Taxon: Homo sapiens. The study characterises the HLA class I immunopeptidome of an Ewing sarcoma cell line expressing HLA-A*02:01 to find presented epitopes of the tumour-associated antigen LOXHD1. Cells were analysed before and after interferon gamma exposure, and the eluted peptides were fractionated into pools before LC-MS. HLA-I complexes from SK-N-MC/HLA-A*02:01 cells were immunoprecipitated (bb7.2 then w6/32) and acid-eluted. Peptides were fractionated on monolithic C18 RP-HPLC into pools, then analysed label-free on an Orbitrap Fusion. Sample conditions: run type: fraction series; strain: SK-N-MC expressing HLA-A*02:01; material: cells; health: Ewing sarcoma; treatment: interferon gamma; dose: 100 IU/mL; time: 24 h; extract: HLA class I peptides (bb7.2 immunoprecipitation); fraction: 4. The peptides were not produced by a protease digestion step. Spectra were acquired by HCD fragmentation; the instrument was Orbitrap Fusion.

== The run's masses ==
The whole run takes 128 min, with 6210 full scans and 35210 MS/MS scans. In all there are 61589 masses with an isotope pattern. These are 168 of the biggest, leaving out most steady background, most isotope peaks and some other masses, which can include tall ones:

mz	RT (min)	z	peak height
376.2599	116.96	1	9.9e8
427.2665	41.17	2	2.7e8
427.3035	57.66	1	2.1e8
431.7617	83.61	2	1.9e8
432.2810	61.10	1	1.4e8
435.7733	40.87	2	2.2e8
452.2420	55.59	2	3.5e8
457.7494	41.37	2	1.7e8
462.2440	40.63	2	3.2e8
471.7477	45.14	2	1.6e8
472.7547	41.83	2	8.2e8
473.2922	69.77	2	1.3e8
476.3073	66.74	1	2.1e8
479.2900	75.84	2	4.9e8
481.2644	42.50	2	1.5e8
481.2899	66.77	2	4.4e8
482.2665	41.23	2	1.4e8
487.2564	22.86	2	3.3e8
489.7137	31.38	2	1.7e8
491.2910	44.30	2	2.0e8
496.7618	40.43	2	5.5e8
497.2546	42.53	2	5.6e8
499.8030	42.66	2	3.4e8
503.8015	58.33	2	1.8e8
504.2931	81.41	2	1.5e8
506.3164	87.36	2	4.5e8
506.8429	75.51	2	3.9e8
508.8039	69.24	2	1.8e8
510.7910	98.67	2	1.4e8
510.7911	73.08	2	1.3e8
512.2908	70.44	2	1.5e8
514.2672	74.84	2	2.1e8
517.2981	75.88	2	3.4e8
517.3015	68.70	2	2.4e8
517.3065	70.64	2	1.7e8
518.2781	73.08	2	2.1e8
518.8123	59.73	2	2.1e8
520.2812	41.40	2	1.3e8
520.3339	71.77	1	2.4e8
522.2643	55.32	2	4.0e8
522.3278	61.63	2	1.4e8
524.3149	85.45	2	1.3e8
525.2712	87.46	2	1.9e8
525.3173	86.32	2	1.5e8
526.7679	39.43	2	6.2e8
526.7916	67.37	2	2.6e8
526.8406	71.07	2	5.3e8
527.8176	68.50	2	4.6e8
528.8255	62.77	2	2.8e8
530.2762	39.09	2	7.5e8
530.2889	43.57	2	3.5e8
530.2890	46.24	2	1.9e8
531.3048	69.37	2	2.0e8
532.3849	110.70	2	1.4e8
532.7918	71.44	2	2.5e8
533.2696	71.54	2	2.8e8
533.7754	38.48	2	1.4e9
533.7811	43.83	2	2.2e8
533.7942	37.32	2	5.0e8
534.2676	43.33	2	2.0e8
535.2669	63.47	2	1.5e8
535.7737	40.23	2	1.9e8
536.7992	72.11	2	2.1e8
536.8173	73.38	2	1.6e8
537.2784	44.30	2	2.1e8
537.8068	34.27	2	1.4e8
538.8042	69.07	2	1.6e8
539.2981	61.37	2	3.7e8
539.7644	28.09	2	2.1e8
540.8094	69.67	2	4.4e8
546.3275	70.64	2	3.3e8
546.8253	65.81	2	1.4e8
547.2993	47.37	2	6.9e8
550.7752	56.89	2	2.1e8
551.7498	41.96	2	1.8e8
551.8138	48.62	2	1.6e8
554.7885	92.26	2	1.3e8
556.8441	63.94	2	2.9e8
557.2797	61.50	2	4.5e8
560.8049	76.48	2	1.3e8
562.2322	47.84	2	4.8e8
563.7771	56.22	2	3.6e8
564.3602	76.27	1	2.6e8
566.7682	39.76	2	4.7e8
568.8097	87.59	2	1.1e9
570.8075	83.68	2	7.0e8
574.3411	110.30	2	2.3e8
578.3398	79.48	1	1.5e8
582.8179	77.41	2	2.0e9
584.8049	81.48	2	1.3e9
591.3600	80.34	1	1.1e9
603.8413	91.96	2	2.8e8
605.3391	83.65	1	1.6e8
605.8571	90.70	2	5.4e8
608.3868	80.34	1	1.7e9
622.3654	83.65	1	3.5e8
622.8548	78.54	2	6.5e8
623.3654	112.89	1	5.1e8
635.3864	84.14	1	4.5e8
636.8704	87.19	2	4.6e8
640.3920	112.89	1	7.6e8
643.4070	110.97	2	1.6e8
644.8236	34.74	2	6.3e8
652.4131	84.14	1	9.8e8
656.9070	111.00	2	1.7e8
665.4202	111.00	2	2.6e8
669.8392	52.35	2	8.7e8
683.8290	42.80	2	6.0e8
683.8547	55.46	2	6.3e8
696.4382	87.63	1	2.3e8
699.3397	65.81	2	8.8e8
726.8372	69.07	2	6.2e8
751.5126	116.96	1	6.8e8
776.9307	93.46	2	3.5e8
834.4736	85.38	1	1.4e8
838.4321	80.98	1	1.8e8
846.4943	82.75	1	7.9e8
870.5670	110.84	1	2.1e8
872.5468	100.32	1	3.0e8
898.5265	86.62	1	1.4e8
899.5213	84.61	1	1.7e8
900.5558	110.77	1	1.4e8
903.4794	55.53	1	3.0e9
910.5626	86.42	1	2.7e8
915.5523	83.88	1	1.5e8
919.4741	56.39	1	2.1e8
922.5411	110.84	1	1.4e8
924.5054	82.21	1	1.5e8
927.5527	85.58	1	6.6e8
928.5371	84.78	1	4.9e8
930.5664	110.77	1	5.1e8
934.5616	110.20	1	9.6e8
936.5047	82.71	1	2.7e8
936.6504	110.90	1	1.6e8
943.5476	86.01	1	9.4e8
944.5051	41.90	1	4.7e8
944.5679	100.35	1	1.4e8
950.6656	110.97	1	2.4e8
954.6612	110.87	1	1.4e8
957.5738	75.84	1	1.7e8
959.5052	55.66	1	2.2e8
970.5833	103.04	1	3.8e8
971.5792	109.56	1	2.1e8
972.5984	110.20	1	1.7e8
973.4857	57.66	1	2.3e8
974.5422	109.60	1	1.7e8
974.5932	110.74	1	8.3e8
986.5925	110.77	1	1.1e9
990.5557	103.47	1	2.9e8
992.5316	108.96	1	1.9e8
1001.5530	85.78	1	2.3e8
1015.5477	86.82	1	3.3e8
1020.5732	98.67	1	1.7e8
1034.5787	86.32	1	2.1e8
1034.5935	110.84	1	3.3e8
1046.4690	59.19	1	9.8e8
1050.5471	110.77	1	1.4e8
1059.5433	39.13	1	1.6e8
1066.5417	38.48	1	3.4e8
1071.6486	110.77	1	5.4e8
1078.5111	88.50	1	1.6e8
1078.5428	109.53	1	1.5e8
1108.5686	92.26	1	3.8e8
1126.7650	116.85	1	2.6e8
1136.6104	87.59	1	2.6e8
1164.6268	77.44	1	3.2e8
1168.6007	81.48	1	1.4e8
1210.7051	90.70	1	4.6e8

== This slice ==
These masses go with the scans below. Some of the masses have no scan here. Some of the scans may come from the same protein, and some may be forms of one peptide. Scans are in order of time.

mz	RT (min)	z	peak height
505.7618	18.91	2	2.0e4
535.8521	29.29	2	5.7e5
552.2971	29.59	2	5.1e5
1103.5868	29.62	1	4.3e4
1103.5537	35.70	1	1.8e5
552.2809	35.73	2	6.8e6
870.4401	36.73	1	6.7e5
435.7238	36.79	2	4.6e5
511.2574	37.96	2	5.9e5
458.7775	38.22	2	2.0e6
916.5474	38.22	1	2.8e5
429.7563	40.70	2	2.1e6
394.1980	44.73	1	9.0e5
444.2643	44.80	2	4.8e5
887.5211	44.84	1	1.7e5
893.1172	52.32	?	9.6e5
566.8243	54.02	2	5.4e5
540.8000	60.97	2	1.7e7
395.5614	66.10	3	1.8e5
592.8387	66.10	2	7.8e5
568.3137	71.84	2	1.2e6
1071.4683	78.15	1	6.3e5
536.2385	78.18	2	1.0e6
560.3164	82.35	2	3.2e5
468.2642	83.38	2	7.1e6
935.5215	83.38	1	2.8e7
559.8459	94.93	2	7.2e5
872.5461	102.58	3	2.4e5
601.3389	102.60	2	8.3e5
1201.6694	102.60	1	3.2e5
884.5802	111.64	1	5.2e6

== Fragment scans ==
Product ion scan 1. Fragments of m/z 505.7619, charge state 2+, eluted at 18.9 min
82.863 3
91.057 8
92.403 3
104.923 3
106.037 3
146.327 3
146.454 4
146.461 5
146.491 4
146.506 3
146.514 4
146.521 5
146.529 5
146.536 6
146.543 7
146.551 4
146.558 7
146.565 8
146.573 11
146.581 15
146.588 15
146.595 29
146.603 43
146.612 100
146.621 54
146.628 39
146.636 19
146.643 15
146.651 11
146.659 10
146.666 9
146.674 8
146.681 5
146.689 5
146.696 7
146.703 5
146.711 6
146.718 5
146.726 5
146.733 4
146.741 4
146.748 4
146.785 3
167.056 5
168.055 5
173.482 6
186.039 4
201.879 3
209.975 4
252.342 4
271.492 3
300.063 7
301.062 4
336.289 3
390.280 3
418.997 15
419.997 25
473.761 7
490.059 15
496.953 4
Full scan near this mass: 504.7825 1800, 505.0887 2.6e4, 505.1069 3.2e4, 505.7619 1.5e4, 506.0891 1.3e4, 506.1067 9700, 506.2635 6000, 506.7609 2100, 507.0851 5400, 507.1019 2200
Ranked matches: none found

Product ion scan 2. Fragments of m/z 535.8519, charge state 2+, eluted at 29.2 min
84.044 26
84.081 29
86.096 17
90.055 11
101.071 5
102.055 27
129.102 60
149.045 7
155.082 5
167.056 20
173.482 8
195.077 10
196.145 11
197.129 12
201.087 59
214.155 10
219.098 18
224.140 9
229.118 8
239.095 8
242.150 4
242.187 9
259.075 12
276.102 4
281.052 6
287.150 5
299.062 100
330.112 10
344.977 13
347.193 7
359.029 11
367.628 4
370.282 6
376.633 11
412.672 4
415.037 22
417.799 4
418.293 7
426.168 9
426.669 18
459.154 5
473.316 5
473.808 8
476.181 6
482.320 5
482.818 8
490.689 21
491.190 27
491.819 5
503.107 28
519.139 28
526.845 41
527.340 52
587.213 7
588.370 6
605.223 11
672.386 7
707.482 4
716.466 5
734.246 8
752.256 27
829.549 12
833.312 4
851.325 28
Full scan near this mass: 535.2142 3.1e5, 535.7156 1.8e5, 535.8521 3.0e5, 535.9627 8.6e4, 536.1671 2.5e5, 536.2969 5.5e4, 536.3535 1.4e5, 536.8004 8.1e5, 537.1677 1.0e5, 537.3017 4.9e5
Ranked matches:
1. QLLKKIKEA (0.98)
Annotation: 201.09 -> y2-18 | 527.34 -> prec-17(2+) | 526.85 -> prec-18(2+) | 84.08 -> Imm-K-17 | 102.06 -> Imm-E | 84.04 -> Imm-E-18 | 219.10 -> y2 | 86.10 -> Imm-L/I | 829.55 -> y7 | 90.06 -> y1 | 214.16 -> a2 | 224.14 -> b2-18 | 482.82 -> b8-17(2+) | 347.19 -> y3 | 418.29 -> b7-17(2+) | 370.28 -> internal LKK | 588.37 -> y5 | 101.07 -> a1 | 482.32 -> b8-18(2+) | 716.47 -> y6 | 707.48 -> b6-17 | 242.15 -> b2 | 417.80 -> b7-18(2+)

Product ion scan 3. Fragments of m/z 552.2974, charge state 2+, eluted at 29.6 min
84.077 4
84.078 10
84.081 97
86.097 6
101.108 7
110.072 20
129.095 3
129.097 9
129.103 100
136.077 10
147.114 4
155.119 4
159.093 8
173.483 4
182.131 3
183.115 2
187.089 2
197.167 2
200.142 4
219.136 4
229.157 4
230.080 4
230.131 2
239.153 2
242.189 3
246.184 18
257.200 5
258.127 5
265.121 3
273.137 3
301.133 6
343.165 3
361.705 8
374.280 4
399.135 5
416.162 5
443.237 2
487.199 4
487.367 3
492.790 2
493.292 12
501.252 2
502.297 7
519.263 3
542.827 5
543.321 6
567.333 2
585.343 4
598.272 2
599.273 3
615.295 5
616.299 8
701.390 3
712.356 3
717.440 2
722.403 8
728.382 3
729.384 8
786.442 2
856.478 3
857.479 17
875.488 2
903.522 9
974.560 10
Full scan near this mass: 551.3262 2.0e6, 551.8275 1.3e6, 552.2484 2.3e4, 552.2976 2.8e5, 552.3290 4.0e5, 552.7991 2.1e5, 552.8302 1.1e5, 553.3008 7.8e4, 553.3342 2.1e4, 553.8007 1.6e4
Ranked matches:
1. KQNTIHYTV (0.90)
Annotation: 84.08 -> Imm-K-17 | 110.07 -> Imm-H | 136.08 -> Imm-Y | 722.40 -> b6 | 361.71 -> b6(2+) | 101.11 -> a1 | 86.10 -> Imm-L/I | 585.34 -> b5 | 219.14 -> y2 | 519.26 -> y4 | 501.25 -> y4-18 | 239.15 -> b2-18 | 567.33 -> b5-18 | 443.24 -> b7(2+)
Another precursor seems to contribute: KAWNDIKKV (2+), giving 200.14 -> b2 | 246.18 -> y2 | 374.28 -> y3 | 487.37 -> y4 | 615.30 -> b5 | 728.38 -> b6 | 856.48 -> b7

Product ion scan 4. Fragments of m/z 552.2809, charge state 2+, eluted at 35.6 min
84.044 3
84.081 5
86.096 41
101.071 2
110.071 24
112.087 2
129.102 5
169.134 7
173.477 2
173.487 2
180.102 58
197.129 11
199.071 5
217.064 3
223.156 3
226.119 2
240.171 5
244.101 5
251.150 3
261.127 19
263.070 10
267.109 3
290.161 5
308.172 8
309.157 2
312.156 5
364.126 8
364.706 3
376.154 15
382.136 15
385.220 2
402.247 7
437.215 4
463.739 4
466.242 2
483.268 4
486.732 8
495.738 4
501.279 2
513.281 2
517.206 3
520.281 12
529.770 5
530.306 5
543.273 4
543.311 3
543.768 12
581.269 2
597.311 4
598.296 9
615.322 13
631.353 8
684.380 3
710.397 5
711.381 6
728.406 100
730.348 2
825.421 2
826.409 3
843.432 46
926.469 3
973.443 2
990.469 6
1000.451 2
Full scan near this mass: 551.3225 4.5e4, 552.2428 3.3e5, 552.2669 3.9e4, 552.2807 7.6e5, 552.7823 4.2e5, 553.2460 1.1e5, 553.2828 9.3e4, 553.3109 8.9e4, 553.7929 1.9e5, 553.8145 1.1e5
Ranked matches:
1. LM[Oxidation]DPTQRNL (0.99)
Annotation: 728.41 -> y6 | 843.43 -> y7 | 86.10 -> Imm-L/I | 261.13 -> b2 | 376.15 -> b3 | 543.77 -> prec-17(2+) | 520.28 -> prec-64(2+) | 197.13 -> b2-64 | 263.07 -> internal M[Oxidation]D | 631.35 -> y5 | 486.73 -> b8(2+) | 402.25 -> y3 | 711.38 -> y6-17 | 990.47 -> y8 | 312.16 -> b3-64 | 530.31 -> y4 | 710.40 -> y6-18 | 483.27 -> internal PTQR | 495.74 -> y8(2+) | 463.74 -> y8-64(2+) | 597.31 -> internal PTQRN | 543.27 -> prec-18(2+) | 364.71 -> y6(2+) | 826.41 -> y7-17 | 84.04 -> Imm-Q-17 | 926.47 -> y8-64 | 101.07 -> Imm-Q | 973.44 -> y8-17 | 112.09 -> Imm-R-17 | 513.28 -> y4-17 | 825.42 -> y7-18 | 385.22 -> y3-17

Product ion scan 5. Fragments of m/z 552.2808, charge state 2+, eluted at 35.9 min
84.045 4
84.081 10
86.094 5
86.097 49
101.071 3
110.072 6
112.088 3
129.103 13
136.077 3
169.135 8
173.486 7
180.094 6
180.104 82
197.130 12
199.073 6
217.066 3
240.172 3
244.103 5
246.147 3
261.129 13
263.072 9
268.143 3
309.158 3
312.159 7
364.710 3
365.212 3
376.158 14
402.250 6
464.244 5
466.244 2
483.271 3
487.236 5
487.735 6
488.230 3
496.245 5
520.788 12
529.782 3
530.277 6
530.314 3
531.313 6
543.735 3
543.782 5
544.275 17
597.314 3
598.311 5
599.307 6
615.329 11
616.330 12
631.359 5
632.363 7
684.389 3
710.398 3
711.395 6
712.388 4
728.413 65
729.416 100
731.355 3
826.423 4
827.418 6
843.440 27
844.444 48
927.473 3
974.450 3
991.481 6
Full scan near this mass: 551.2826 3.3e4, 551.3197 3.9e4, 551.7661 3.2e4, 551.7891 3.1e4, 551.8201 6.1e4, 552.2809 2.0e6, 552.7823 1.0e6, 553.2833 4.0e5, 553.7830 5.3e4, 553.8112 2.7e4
The same precursor as scan 4 and at about the same time. Shared peaks include scan 4's b2, b3, y3, y4, y5, y6, y6(2+) and y7.
Ranked matches:
1. LM[Oxidation]DPTQRNL (0.99)
Annotation: 728.41 -> y6 | 86.10 -> Imm-L/I | 843.44 -> y7 | 376.16 -> b3 | 261.13 -> b2 | 197.13 -> b2-64 | 312.16 -> b3-64 | 402.25 -> y3 | 631.36 -> y5 | 84.05 -> Imm-Q-17 | 483.27 -> internal PTQR | 597.31 -> internal PTQRN | 364.71 -> y6(2+) | 112.09 -> Imm-R-17 | 246.15 -> y2 | 530.31 -> y4 | 101.07 -> Imm-Q | 710.40 -> y6-18

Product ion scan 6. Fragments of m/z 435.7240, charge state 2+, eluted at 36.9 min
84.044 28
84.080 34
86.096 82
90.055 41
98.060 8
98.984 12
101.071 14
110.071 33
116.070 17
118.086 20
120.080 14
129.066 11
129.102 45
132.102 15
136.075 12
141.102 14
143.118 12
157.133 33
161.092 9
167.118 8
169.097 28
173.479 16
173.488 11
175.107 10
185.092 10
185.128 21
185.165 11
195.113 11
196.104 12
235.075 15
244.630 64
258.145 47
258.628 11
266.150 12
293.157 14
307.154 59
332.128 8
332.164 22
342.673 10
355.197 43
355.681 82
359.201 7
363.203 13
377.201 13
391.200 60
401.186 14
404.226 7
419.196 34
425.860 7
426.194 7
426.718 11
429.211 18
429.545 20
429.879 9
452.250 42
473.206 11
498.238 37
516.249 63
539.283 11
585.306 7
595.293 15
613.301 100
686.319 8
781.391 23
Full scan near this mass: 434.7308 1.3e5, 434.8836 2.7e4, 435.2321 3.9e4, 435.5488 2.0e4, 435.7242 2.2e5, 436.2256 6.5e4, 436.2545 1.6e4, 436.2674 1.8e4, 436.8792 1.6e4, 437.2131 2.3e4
Ranked matches:
1. ALM[Oxidation]SPPPAA (0.99)
Annotation: 613.30 -> b6 | 86.10 -> Imm-L/I | 516.25 -> b5 | 391.20 -> a4 | 258.15 -> y3 | 355.20 -> y4 | 452.25 -> y5 | 90.06 -> y1 | 498.24 -> b5-18 | 419.20 -> b4 | 157.13 -> a2 | 169.10 -> internal PA | 781.39 -> b8 | 332.16 -> b3 | 185.13 -> b2 | 595.29 -> b6-18 | 235.08 -> internal M[Oxidation]S | 401.19 -> b4-18 | 141.10 -> internal PA-28 | 363.20 -> internal PPPA | 266.15 -> internal PPA | 426.72 -> prec-18(2+) | 195.11 -> internal PP | 539.28 -> y6 | 185.09 -> internal SP | 161.09 -> y2 | 167.12 -> b2-18 | 332.13 -> internal M[Oxidation]SP | 686.32 -> y7 | 585.31 -> a6

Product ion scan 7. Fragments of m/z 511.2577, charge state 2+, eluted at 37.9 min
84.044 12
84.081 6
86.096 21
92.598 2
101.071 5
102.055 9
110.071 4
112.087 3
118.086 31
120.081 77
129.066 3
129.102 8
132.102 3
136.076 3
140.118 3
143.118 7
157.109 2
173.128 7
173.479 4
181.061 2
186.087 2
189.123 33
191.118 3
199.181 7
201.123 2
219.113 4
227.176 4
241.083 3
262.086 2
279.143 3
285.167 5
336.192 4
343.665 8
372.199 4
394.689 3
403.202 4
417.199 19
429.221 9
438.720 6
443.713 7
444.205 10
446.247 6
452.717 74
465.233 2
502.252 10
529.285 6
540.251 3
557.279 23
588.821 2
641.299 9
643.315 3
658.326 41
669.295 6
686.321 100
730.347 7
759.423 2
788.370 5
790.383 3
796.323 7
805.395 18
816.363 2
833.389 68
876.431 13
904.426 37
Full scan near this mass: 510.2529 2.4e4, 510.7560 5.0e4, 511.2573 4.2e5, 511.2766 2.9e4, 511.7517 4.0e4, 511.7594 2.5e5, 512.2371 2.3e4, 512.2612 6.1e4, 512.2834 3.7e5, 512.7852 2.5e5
Ranked matches:
1. RQSGQEFAV (0.99)
Annotation: 686.32 -> b6 | 120.08 -> Imm-F | 452.72 -> b8(2+) | 833.39 -> b7 | 658.33 -> a6 | 904.43 -> b8 | 189.12 -> y2 | 118.09 -> y1 | 557.28 -> b5 | 417.20 -> b7(2+) | 805.40 -> a7 | 876.43 -> a8 | 84.04 -> Imm-E-18 | 502.25 -> prec-18(2+) | 444.21 -> b8-17(2+) | 102.06 -> Imm-E | 429.22 -> b4 | 343.67 -> b6(2+) | 443.71 -> b8-18(2+) | 529.29 -> a5 | 669.30 -> b6-17 | 285.17 -> b2 | 101.07 -> Imm-Q | 219.11 -> internal FA | 336.19 -> y3 | 372.20 -> b3 | 191.12 -> internal FA-28 | 279.14 -> b5(2+) | 540.25 -> b5-17 | 112.09 -> Imm-R-17 | 186.09 -> internal GQ | 816.36 -> b7-17 | 465.23 -> y4

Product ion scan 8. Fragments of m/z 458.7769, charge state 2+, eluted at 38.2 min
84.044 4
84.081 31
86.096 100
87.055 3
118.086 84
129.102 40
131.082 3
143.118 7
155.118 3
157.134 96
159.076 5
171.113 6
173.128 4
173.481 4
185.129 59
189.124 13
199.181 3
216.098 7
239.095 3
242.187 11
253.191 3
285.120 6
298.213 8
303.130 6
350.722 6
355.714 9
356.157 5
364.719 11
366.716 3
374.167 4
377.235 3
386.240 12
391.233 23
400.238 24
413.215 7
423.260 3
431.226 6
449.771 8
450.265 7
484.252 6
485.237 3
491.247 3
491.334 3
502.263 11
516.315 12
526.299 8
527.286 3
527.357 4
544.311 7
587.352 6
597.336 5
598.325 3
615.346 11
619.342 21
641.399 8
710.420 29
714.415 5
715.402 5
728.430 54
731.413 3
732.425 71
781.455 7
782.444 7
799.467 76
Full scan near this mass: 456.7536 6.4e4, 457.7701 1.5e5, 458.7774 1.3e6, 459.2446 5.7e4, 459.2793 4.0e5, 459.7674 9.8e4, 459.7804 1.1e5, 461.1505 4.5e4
Ranked matches:
1. ALLKTNSAV (0.99)
Annotation: 86.10 -> Imm-L/I | 157.13 -> a2 | 118.09 -> y1 | 799.47 -> b8 | 732.43 -> y7 | 185.13 -> b2 | 728.43 -> b7 | 84.08 -> Imm-K-17 | 710.42 -> b7-18 | 400.24 -> b8(2+) | 391.23 -> b8-18(2+) | 619.34 -> y6 | 189.12 -> y2 | 242.19 -> internal LK | 364.72 -> b7(2+) | 355.71 -> b7-18(2+) | 641.40 -> b6 | 298.21 -> b3 | 449.77 -> prec-18(2+) | 450.27 -> prec-17(2+) | 781.46 -> b8-18 | 216.10 -> internal TN | 782.44 -> b8-17 | 285.12 -> internal TNS-18 | 303.13 -> internal TNS | 171.11 -> y2-18 | 431.23 -> internal KTNS | 714.42 -> y7-18 | 159.08 -> internal SA | 715.40 -> y7-17 | 374.17 -> internal TNSA | 527.36 -> b5 | 131.08 -> internal SA-28 | 491.25 -> y5 | 423.26 -> y8(2+) | 87.06 -> Imm-N | 366.72 -> y7(2+)

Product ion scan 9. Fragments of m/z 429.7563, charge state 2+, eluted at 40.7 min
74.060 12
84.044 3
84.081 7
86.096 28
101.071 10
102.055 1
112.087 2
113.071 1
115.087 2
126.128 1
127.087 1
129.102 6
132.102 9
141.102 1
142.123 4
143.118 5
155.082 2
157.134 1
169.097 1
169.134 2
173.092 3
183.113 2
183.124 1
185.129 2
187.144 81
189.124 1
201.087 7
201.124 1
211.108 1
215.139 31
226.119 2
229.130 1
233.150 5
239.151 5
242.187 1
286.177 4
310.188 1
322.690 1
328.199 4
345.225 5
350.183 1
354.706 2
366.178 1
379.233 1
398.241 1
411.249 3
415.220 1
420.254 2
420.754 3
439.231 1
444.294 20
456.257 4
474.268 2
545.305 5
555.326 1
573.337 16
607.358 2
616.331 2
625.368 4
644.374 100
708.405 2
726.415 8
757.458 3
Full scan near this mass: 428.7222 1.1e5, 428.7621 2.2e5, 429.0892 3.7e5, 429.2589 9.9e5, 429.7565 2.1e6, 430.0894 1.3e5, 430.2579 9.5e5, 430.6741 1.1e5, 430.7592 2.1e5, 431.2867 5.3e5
Ranked matches:
1. TLAEVRAV (0.99)
Annotation: 644.37 -> y6 | 187.14 -> a2 | 215.14 -> b2 | 86.10 -> Imm-L/I | 444.29 -> y4 | 573.34 -> y5 | 74.06 -> a1 | 201.09 -> internal AE | 345.23 -> y3 | 286.18 -> b3 | 328.20 -> y3-17 | 456.26 -> internal AEVR | 173.09 -> internal AE-28 | 420.75 -> prec-18(2+) | 84.04 -> Imm-E-18 | 757.46 -> y7 | 112.09 -> Imm-R-17 | 185.13 -> internal LA | 415.22 -> b4 | 189.12 -> y2 | 322.69 -> y6(2+) | 102.06 -> Imm-E | 157.13 -> internal LA-28 | 555.33 -> y5-18 | 379.23 -> y7(2+)

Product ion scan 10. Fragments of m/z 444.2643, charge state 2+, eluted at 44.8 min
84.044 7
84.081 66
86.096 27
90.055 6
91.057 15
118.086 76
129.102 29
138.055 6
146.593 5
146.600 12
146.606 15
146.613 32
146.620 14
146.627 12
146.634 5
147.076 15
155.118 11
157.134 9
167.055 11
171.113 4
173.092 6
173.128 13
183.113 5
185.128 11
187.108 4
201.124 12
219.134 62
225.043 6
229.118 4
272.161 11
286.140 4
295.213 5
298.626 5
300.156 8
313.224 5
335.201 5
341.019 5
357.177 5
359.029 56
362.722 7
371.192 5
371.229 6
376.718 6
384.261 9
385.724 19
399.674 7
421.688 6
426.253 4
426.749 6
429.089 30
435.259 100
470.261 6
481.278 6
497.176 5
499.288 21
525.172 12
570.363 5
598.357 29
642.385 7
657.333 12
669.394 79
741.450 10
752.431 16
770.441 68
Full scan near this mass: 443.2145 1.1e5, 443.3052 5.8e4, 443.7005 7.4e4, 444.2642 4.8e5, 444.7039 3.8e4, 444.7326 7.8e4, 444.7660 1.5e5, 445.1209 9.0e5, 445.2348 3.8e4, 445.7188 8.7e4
Ranked matches:
1. KALADVATV (0.99)
Annotation: 435.26 -> prec-18(2+) | 669.39 -> b7 | 118.09 -> y1 | 770.44 -> b8 | 84.08 -> Imm-K-17 | 219.13 -> y2 | 598.36 -> b6 | 86.10 -> Imm-L/I | 499.29 -> b5 | 385.72 -> b8(2+) | 752.43 -> b8-18 | 201.12 -> y2-18 | 272.16 -> y3-18 | 185.13 -> internal AL | 384.26 -> b4 | 157.13 -> internal AL-28 | 300.16 -> internal LAD | 371.23 -> y4-18 | 173.09 -> internal AT | 481.28 -> b5-18 | 376.72 -> b8-18(2+) | 335.20 -> b7(2+) | 570.36 -> a6 | 183.11 -> b2-17 | 357.18 -> internal ADVA | 295.21 -> b3-18 | 313.22 -> b3 | 371.19 -> internal ALAD | 171.11 -> internal VA | 286.14 -> internal ADV

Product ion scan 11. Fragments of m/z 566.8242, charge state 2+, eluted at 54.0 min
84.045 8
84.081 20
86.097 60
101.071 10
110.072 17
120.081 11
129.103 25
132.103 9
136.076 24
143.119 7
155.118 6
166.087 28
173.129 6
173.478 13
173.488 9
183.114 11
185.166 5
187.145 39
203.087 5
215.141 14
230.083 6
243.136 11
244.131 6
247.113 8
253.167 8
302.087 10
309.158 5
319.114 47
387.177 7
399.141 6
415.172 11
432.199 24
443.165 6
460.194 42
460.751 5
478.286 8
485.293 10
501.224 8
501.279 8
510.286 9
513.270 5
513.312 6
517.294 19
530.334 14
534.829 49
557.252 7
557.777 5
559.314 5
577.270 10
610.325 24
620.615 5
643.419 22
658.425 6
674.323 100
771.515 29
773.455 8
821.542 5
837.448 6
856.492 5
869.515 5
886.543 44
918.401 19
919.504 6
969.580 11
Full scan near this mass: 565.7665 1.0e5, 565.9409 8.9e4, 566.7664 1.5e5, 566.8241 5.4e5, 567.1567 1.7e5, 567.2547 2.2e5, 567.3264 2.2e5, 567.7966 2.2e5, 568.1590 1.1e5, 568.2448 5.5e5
Ranked matches:
1. VM[Oxidation]DKLRLEI (0.99)
Annotation: 86.10 -> Imm-L/I | 534.83 -> prec-64(2+) | 886.54 -> y7 | 771.52 -> y6 | 643.42 -> y5 | 84.08 -> Imm-K-17 | 517.29 -> y8(2+) | 530.33 -> y4 | 243.14 -> y2-18 | 969.58 -> y8-64 | 183.11 -> b2-64 | 485.29 -> y8-64(2+) | 132.10 -> y1 | 247.11 -> b2 | 501.28 -> b8(2+) | 84.05 -> Imm-E-18 | 513.31 -> y4-17 | 869.52 -> y7-17

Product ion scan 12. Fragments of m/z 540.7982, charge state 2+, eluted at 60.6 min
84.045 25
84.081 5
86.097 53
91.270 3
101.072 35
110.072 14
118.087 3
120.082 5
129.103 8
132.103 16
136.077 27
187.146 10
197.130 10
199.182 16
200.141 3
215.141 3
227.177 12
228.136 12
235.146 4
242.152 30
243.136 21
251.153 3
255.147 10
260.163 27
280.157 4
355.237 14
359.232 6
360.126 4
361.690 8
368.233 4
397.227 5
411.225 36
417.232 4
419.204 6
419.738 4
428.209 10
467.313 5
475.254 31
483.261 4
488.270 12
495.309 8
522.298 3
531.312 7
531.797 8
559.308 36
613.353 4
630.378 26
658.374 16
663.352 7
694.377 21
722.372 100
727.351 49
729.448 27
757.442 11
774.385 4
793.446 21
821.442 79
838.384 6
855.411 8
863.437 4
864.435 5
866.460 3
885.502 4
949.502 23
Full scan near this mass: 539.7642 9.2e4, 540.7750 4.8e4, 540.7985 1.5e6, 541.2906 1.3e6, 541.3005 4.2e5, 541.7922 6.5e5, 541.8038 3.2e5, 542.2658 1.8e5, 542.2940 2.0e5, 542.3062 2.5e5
Ranked matches:
1. RLM[Oxidation]AAYVQL (0.99)
Annotation: 722.37 -> b6 | 821.44 -> b7 | 86.10 -> Imm-L/I | 559.31 -> b5 | 411.23 -> b7(2+) | 101.07 -> Imm-Q | 475.25 -> b8(2+) | 242.15 -> y2-18 | 260.16 -> y2 | 136.08 -> Imm-Y | 84.05 -> Imm-Q-17 | 949.50 -> b8 | 793.45 -> a7 | 243.14 -> y2-17 | 694.38 -> a6 | 132.10 -> y1 | 658.37 -> b6-64 | 228.14 -> internal VQ | 488.27 -> b4 | 757.44 -> b7-64 | 531.80 -> prec-18(2+) | 361.69 -> b6(2+) | 495.31 -> b5-64 | 531.31 -> a5 | 359.23 -> y3 | 417.23 -> b3 | 885.50 -> b8-64 | 280.16 -> b5(2+) | 200.14 -> internal VQ-28 | 522.30 -> y4
Another precursor seems to contribute: ILQPM[Oxidation]DIHV (2+), giving 118.09 -> y1 | 227.18 -> b2 | 255.15 -> y2 | 355.24 -> b3 | 368.23 -> y3 | 483.26 -> y4 | 727.35 -> y6 | 855.41 -> y7

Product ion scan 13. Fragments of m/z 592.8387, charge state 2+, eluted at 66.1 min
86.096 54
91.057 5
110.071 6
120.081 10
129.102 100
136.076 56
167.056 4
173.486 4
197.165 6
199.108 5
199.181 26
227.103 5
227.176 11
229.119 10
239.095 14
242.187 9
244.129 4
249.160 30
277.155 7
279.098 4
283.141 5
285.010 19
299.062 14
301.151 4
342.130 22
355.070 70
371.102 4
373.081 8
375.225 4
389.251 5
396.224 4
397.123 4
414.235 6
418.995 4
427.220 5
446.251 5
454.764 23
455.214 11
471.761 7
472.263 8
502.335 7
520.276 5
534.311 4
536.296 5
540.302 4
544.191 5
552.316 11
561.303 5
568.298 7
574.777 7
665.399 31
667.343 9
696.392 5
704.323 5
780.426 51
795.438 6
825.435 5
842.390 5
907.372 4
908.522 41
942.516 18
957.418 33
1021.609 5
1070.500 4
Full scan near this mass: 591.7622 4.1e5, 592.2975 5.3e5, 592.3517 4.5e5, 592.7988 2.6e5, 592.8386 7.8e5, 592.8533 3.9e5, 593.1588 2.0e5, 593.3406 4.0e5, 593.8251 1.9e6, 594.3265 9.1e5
Ranked matches:
1. YLKDYLTRL (0.99)
Annotation: 136.08 -> Imm-Y | 86.10 -> Imm-L/I | 780.43 -> y6 | 908.52 -> y7 | 665.40 -> y5 | 249.16 -> a2 | 454.76 -> y7(2+) | 502.34 -> y4 | 277.16 -> b2 | 1021.61 -> y8 | 389.25 -> y3 | 446.25 -> y7-17(2+) | 520.28 -> b4

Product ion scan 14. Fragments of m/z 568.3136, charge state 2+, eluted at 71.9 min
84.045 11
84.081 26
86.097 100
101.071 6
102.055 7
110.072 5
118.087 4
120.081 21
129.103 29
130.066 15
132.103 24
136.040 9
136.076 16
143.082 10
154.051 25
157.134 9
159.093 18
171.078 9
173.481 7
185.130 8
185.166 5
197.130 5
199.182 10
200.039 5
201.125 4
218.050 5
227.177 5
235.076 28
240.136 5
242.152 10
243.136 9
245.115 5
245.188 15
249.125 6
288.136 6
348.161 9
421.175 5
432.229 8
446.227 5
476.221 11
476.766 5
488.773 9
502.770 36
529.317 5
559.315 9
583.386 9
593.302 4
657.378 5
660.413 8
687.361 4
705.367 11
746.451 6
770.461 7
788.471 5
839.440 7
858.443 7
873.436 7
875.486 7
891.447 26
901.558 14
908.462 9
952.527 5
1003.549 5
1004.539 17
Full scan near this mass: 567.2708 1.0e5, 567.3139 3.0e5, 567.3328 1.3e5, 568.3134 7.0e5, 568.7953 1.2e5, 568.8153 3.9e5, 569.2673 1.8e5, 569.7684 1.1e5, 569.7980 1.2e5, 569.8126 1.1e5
Ranked matches:
1. SM[Oxidation]LQKTWLL (0.99)
Annotation: 86.10 -> Imm-L/I | 502.77 -> b8(2+) | 235.08 -> b2 | 84.08 -> Imm-K-17 | 891.45 -> b7 | 132.10 -> y1 | 159.09 -> Imm-W | 1004.54 -> b8 | 245.19 -> y2 | 901.56 -> y7 | 84.05 -> Imm-Q-17 | 705.37 -> b6 | 476.22 -> b4 | 242.15 -> internal LQ | 171.08 -> b2-64 | 348.16 -> b3 | 559.32 -> prec-18(2+) | 660.41 -> y5 | 873.44 -> b7-18 | 770.46 -> y6-18 | 101.07 -> Imm-Q | 288.14 -> internal TW | 529.32 -> internal KTWL | 227.18 -> y2-18 | 446.23 -> b7(2+) | 788.47 -> y6 | 687.36 -> b6-18

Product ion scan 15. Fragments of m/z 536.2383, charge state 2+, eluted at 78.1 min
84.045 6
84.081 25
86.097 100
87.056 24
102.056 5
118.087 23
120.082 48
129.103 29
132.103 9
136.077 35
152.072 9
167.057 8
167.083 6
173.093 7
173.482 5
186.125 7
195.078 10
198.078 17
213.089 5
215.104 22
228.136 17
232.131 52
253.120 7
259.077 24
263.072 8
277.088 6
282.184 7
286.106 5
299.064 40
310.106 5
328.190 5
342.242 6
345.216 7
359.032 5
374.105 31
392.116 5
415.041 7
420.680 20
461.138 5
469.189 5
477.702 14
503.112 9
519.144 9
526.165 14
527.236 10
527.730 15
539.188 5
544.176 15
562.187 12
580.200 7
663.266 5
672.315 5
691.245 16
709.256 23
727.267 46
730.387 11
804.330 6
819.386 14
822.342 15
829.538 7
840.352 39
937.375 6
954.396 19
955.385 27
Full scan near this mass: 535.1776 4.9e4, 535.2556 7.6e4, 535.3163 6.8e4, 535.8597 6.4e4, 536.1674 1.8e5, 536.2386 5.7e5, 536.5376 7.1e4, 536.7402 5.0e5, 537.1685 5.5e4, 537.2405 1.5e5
Ranked matches:
1. EM[Oxidation]DSTFLNV (0.99)
Annotation: 86.10 -> Imm-L/I | 232.13 -> y2 | 120.08 -> Imm-F | 727.27 -> b6 | 840.35 -> b7 | 374.11 -> b3-18 | 87.06 -> Imm-N | 259.08 -> b2-18 | 709.26 -> b6-18 | 118.09 -> y1 | 215.10 -> y2-17 | 954.40 -> b8 | 228.14 -> internal LN | 822.34 -> b7-18 | 527.73 -> prec-17(2+) | 562.19 -> b5-18 | 527.24 -> prec-18(2+) | 263.07 -> internal M[Oxidation]D | 345.22 -> y3 | 580.20 -> b5 | 84.05 -> Imm-E-18 | 277.09 -> b2 | 937.38 -> b8-17 | 461.14 -> b4-18 | 663.27 -> b6-64 | 328.19 -> y3-17 | 102.06 -> a1 | 392.12 -> b3 | 213.09 -> b2-64

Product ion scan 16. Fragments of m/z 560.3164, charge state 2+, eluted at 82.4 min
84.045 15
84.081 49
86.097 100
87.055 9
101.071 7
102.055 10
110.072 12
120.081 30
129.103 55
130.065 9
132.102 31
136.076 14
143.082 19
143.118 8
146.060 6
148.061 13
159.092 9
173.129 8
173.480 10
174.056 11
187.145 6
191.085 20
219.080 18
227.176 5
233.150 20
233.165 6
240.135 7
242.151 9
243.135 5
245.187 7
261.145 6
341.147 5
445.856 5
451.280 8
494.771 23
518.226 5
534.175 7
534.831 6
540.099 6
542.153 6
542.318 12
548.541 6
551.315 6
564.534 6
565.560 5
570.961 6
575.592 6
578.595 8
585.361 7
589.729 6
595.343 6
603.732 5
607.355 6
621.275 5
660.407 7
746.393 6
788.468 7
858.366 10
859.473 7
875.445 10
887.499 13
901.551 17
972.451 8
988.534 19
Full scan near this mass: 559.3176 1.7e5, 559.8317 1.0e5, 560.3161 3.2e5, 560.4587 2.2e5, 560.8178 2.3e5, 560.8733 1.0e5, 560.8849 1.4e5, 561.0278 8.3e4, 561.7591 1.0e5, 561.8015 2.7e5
Relative to scan 14, this peptide measures about 15.99 Da lighter. The peaks in common include that scan's y1, y2, y5, y6 and y7. Shifted by that mass, divided by the ion's charge: that scan's b2 to 219.08, b7 to 875.45, b8 to 988.53, b8(2+) to 494.77.
Ranked matches:
1. SMLQKTWLL (0.99)
Annotation: 86.10 -> Imm-L/I | 84.08 -> Imm-K-17 | 132.10 -> y1 | 494.77 -> b8(2+) | 191.09 -> a2 | 988.53 -> b8 | 219.08 -> b2 | 901.55 -> y7 | 84.05 -> Imm-Q-17 | 875.45 -> b7 | 159.09 -> Imm-W | 451.28 -> y7(2+) | 101.07 -> Imm-Q | 660.41 -> y5 | 788.47 -> y6 | 245.19 -> y2 | 551.32 -> prec-18(2+) | 227.18 -> y2-18

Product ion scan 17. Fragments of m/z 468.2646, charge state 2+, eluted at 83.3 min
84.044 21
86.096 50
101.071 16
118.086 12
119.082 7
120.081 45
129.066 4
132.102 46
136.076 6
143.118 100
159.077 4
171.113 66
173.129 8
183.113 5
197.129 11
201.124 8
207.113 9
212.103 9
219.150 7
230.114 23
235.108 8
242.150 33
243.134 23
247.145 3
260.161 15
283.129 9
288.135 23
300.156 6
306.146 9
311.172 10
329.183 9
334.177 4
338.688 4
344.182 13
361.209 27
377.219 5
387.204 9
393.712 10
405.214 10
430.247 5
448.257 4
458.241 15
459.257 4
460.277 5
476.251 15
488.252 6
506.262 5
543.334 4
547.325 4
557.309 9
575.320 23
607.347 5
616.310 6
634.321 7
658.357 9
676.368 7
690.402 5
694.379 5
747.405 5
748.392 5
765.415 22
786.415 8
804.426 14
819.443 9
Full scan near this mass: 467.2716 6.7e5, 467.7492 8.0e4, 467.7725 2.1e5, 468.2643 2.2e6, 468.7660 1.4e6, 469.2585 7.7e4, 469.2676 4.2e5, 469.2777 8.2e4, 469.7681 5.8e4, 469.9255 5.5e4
Ranked matches:
1. AVASFVTQL (0.99)
Annotation: 143.12 -> a2 | 171.11 -> b2 | 86.10 -> Imm-L/I | 132.10 -> y1 | 120.08 -> Imm-F | 242.15 -> b3 | 361.21 -> y3 | 288.14 -> internal ASF-18 | 575.32 -> b6 | 243.13 -> y2-17 | 230.11 -> internal TQ | 765.42 -> y7 | 84.04 -> Imm-Q-17 | 101.07 -> Imm-Q | 476.25 -> b5 | 260.16 -> y2 | 458.24 -> b5-18 | 804.43 -> b8 | 344.18 -> y3-17 | 405.21 -> internal VASF | 311.17 -> b4-18 | 329.18 -> b4 | 658.36 -> b7-18 | 306.15 -> internal ASF | 557.31 -> b6-18 | 207.11 -> internal SF-28 | 212.10 -> internal TQ-18 | 235.11 -> internal SF | 173.13 -> internal VT-28 | 786.42 -> b8-18 | 201.12 -> internal VT | 676.37 -> b7 | 219.15 -> internal FV-28 | 460.28 -> y4 | 607.35 -> y5 | 694.38 -> y6 | 748.39 -> y7-17 | 747.41 -> y7-18 | 183.11 -> internal VT-18 | 334.18 -> internal SFV | 547.33 -> a6 | 448.26 -> a5 | 459.26 -> prec-18(2+) | 159.08 -> internal AS | 247.15 -> internal FV

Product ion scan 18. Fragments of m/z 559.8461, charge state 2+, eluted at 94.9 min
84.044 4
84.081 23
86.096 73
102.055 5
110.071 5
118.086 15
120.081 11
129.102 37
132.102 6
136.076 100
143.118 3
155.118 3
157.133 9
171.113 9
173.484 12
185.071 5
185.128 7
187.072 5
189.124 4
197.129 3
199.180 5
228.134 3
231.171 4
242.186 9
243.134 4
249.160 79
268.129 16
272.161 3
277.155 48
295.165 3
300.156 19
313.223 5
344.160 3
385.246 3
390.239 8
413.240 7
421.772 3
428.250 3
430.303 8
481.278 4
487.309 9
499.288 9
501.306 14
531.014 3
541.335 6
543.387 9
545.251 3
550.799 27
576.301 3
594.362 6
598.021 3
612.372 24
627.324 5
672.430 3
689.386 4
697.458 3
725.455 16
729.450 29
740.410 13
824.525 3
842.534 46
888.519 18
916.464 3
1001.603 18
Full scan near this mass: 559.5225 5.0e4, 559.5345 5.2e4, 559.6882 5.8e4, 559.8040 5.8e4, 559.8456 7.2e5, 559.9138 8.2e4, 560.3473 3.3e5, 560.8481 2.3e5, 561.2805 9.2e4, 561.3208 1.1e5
Ranked matches:
1. YLLGELKALV (0.99)
Annotation: 136.08 -> Imm-Y | 249.16 -> a2 | 86.10 -> Imm-L/I | 277.16 -> b2 | 842.53 -> y8 | 729.45 -> y7 | 84.08 -> Imm-K-17 | 300.16 -> internal LGE | 888.52 -> b8 | 1001.60 -> b9 | 118.09 -> y1 | 501.31 -> b9(2+) | 171.11 -> internal LG | 157.13 -> internal AL-28 | 543.39 -> y5 | 242.19 -> internal LK | 430.30 -> y4 | 390.24 -> b3 | 185.13 -> internal AL | 413.24 -> internal LLGE | 102.06 -> Imm-E | 313.22 -> internal LKA | 187.07 -> internal GE | 231.17 -> y2 | 243.13 -> internal EL | 84.04 -> Imm-E-18 | 689.39 -> b6 | 421.77 -> y8(2+) | 672.43 -> y6 | 143.12 -> internal LG-28 | 824.53 -> y8-18 | 428.25 -> internal GELK | 576.30 -> b5

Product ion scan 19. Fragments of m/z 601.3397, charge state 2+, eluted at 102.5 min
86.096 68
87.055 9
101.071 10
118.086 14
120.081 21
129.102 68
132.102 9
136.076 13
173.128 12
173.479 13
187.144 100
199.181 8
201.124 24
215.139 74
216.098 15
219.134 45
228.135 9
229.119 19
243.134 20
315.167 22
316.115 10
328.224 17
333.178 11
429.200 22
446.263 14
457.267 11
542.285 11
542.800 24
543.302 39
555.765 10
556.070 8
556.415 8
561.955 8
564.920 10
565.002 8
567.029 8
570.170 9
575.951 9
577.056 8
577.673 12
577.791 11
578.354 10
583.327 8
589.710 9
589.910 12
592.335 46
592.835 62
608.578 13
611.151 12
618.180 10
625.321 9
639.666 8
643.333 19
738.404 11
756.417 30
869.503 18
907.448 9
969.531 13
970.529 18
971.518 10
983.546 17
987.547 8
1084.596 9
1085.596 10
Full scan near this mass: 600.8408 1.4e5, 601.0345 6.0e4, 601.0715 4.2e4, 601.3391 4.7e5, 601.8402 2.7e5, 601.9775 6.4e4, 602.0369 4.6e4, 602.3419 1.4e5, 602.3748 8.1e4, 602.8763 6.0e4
Ranked matches:
1. TLLEADILNTV (0.99)
Annotation: 187.14 -> a2 | 215.14 -> b2 | 86.10 -> Imm-L/I | 592.84 -> prec-18(2+)+i | 592.34 -> prec-18(2+) | 219.13 -> y2 | 756.42 -> b7 | 201.12 -> y2-18 | 315.17 -> y3-18 | 429.20 -> internal LEAD | 243.13 -> internal LE | 229.12 -> internal DI | 643.33 -> b6 | 869.50 -> b8 | 983.55 -> b9 | 328.22 -> b3 | 216.10 -> internal NT | 446.26 -> y4 | 118.09 -> y1 | 969.53 -> y9-18 | 333.18 -> y3 | 738.40 -> b7-18 | 457.27 -> b4 | 1085.60 -> b10+i | 316.12 -> internal EAD | 228.14 -> internal LN | 1084.60 -> b10 | 87.06 -> Imm-N | 625.32 -> b6-18 | 987.55 -> y9

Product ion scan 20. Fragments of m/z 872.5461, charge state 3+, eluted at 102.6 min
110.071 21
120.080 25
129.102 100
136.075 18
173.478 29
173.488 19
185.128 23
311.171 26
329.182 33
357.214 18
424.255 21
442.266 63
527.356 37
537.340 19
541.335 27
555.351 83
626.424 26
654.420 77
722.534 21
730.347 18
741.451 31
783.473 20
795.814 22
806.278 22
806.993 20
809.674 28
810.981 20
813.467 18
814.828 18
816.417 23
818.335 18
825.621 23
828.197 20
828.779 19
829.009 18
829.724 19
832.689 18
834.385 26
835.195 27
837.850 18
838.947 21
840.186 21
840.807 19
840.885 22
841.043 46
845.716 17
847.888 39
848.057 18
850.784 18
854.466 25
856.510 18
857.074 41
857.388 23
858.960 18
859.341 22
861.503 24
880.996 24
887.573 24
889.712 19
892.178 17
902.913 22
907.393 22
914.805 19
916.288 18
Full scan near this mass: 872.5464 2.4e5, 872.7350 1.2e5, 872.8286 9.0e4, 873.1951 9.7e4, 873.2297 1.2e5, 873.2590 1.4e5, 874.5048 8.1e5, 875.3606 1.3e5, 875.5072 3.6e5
Ranked matches: no peptide assigned

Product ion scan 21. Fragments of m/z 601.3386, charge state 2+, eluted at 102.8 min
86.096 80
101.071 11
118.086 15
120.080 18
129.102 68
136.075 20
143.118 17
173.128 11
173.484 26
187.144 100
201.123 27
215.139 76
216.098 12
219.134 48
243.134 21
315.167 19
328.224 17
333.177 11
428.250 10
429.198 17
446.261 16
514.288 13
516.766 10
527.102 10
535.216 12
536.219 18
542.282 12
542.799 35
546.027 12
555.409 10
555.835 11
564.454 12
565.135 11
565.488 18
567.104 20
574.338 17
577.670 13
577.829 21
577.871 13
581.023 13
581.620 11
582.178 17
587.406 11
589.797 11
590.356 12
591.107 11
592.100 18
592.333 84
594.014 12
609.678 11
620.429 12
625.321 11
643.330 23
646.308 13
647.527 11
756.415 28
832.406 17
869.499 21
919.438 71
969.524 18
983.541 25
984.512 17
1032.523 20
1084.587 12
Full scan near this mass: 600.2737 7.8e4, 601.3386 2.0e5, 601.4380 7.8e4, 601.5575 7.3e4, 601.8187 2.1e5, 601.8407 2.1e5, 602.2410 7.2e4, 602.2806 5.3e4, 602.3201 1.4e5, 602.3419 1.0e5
Same precursor as scan 19 and at about the same time. The peaks in common include that scan's b7, b8, b9, b10, y1, y2, y3 and y4.
Ranked matches:
1. TLLEADILNTV (0.99)
Annotation: 187.14 -> a2 | 592.33 -> prec-18(2+) | 86.10 -> Imm-L/I | 215.14 -> b2 | 219.13 -> y2 | 756.42 -> b7 | 201.12 -> y2-18 | 983.54 -> b9 | 643.33 -> b6 | 869.50 -> b8 | 243.13 -> internal LE | 315.17 -> y3-18 | 969.52 -> y9-18 | 328.22 -> b3 | 429.20 -> internal LEAD | 446.26 -> y4 | 118.09 -> y1 | 1084.59 -> b10 | 216.10 -> internal NT | 625.32 -> b6-18 | 333.18 -> y3 | 428.25 -> y4-18

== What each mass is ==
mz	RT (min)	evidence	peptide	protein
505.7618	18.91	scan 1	unknown	-
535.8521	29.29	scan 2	QLLKKIKEA	CCDC14
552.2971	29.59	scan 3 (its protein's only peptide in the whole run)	KQNTIHYTV	CAPN7 (rests on one peptide)
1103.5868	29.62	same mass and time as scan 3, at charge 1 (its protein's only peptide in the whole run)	KQNTIHYTV	CAPN7 (rests on one peptide)
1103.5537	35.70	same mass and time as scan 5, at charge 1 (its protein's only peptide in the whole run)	LM[Oxidation]DPTQRNL	ZNF624 (rests on one peptide)
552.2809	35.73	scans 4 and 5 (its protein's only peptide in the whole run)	LM[Oxidation]DPTQRNL	ZNF624 (rests on one peptide)
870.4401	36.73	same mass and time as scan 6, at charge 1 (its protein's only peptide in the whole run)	ALM[Oxidation]SPPPAA	FOXF2 (rests on one peptide)
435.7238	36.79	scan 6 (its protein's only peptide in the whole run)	ALM[Oxidation]SPPPAA	FOXF2 (rests on one peptide)
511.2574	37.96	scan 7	RQSGQEFAV	RPS6KA4
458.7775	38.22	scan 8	ALLKTNSAV	EIF3I
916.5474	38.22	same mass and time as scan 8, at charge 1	ALLKTNSAV	EIF3I
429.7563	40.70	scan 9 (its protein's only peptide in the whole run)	TLAEVRAV	SMYD2 (rests on one peptide)
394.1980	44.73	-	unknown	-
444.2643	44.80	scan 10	KALADVATV	NCSTN
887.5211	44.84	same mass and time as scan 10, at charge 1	KALADVATV	NCSTN
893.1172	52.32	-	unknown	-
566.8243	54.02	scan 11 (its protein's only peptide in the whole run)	VM[Oxidation]DKLRLEI	VPS28 (rests on one peptide)
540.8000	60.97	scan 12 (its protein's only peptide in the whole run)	RLM[Oxidation]AAYVQL	TIMM10B (rests on one peptide)
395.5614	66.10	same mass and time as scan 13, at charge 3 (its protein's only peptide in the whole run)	YLKDYLTRL	HYAL2 (rests on one peptide)
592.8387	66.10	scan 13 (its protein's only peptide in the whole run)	YLKDYLTRL	HYAL2 (rests on one peptide)
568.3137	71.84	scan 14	SM[Oxidation]LQKTWLL	RPAP1
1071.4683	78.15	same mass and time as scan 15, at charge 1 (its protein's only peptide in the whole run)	EM[Oxidation]DSTFLNV	ATPAF1 (rests on one peptide)
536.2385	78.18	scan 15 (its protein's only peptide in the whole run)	EM[Oxidation]DSTFLNV	ATPAF1 (rests on one peptide)
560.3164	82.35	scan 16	SMLQKTWLL	RPAP1
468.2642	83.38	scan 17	AVASFVTQL	NCSTN
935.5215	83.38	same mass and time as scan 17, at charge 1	AVASFVTQL	NCSTN
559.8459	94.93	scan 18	YLLGELKALV	CCDC14
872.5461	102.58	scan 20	unknown	-
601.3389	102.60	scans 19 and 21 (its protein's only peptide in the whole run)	TLLEADILNTV	UBXN2B (rests on one peptide)
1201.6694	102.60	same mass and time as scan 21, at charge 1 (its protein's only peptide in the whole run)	TLLEADILNTV	UBXN2B (rests on one peptide)
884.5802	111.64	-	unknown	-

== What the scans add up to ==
- Scans 2 and 18: 2 peptides of Coiled-coil domain-containing protein 14 (CCDC14, Q49A88). These scans cover residues 436-445 and 855-863 of its 953 residues.
- Scans 10 and 17: 2 peptides of Nicastrin (NCSTN, Q92542). These scans cover residues 298-306 and 485-493 of its 709 residues.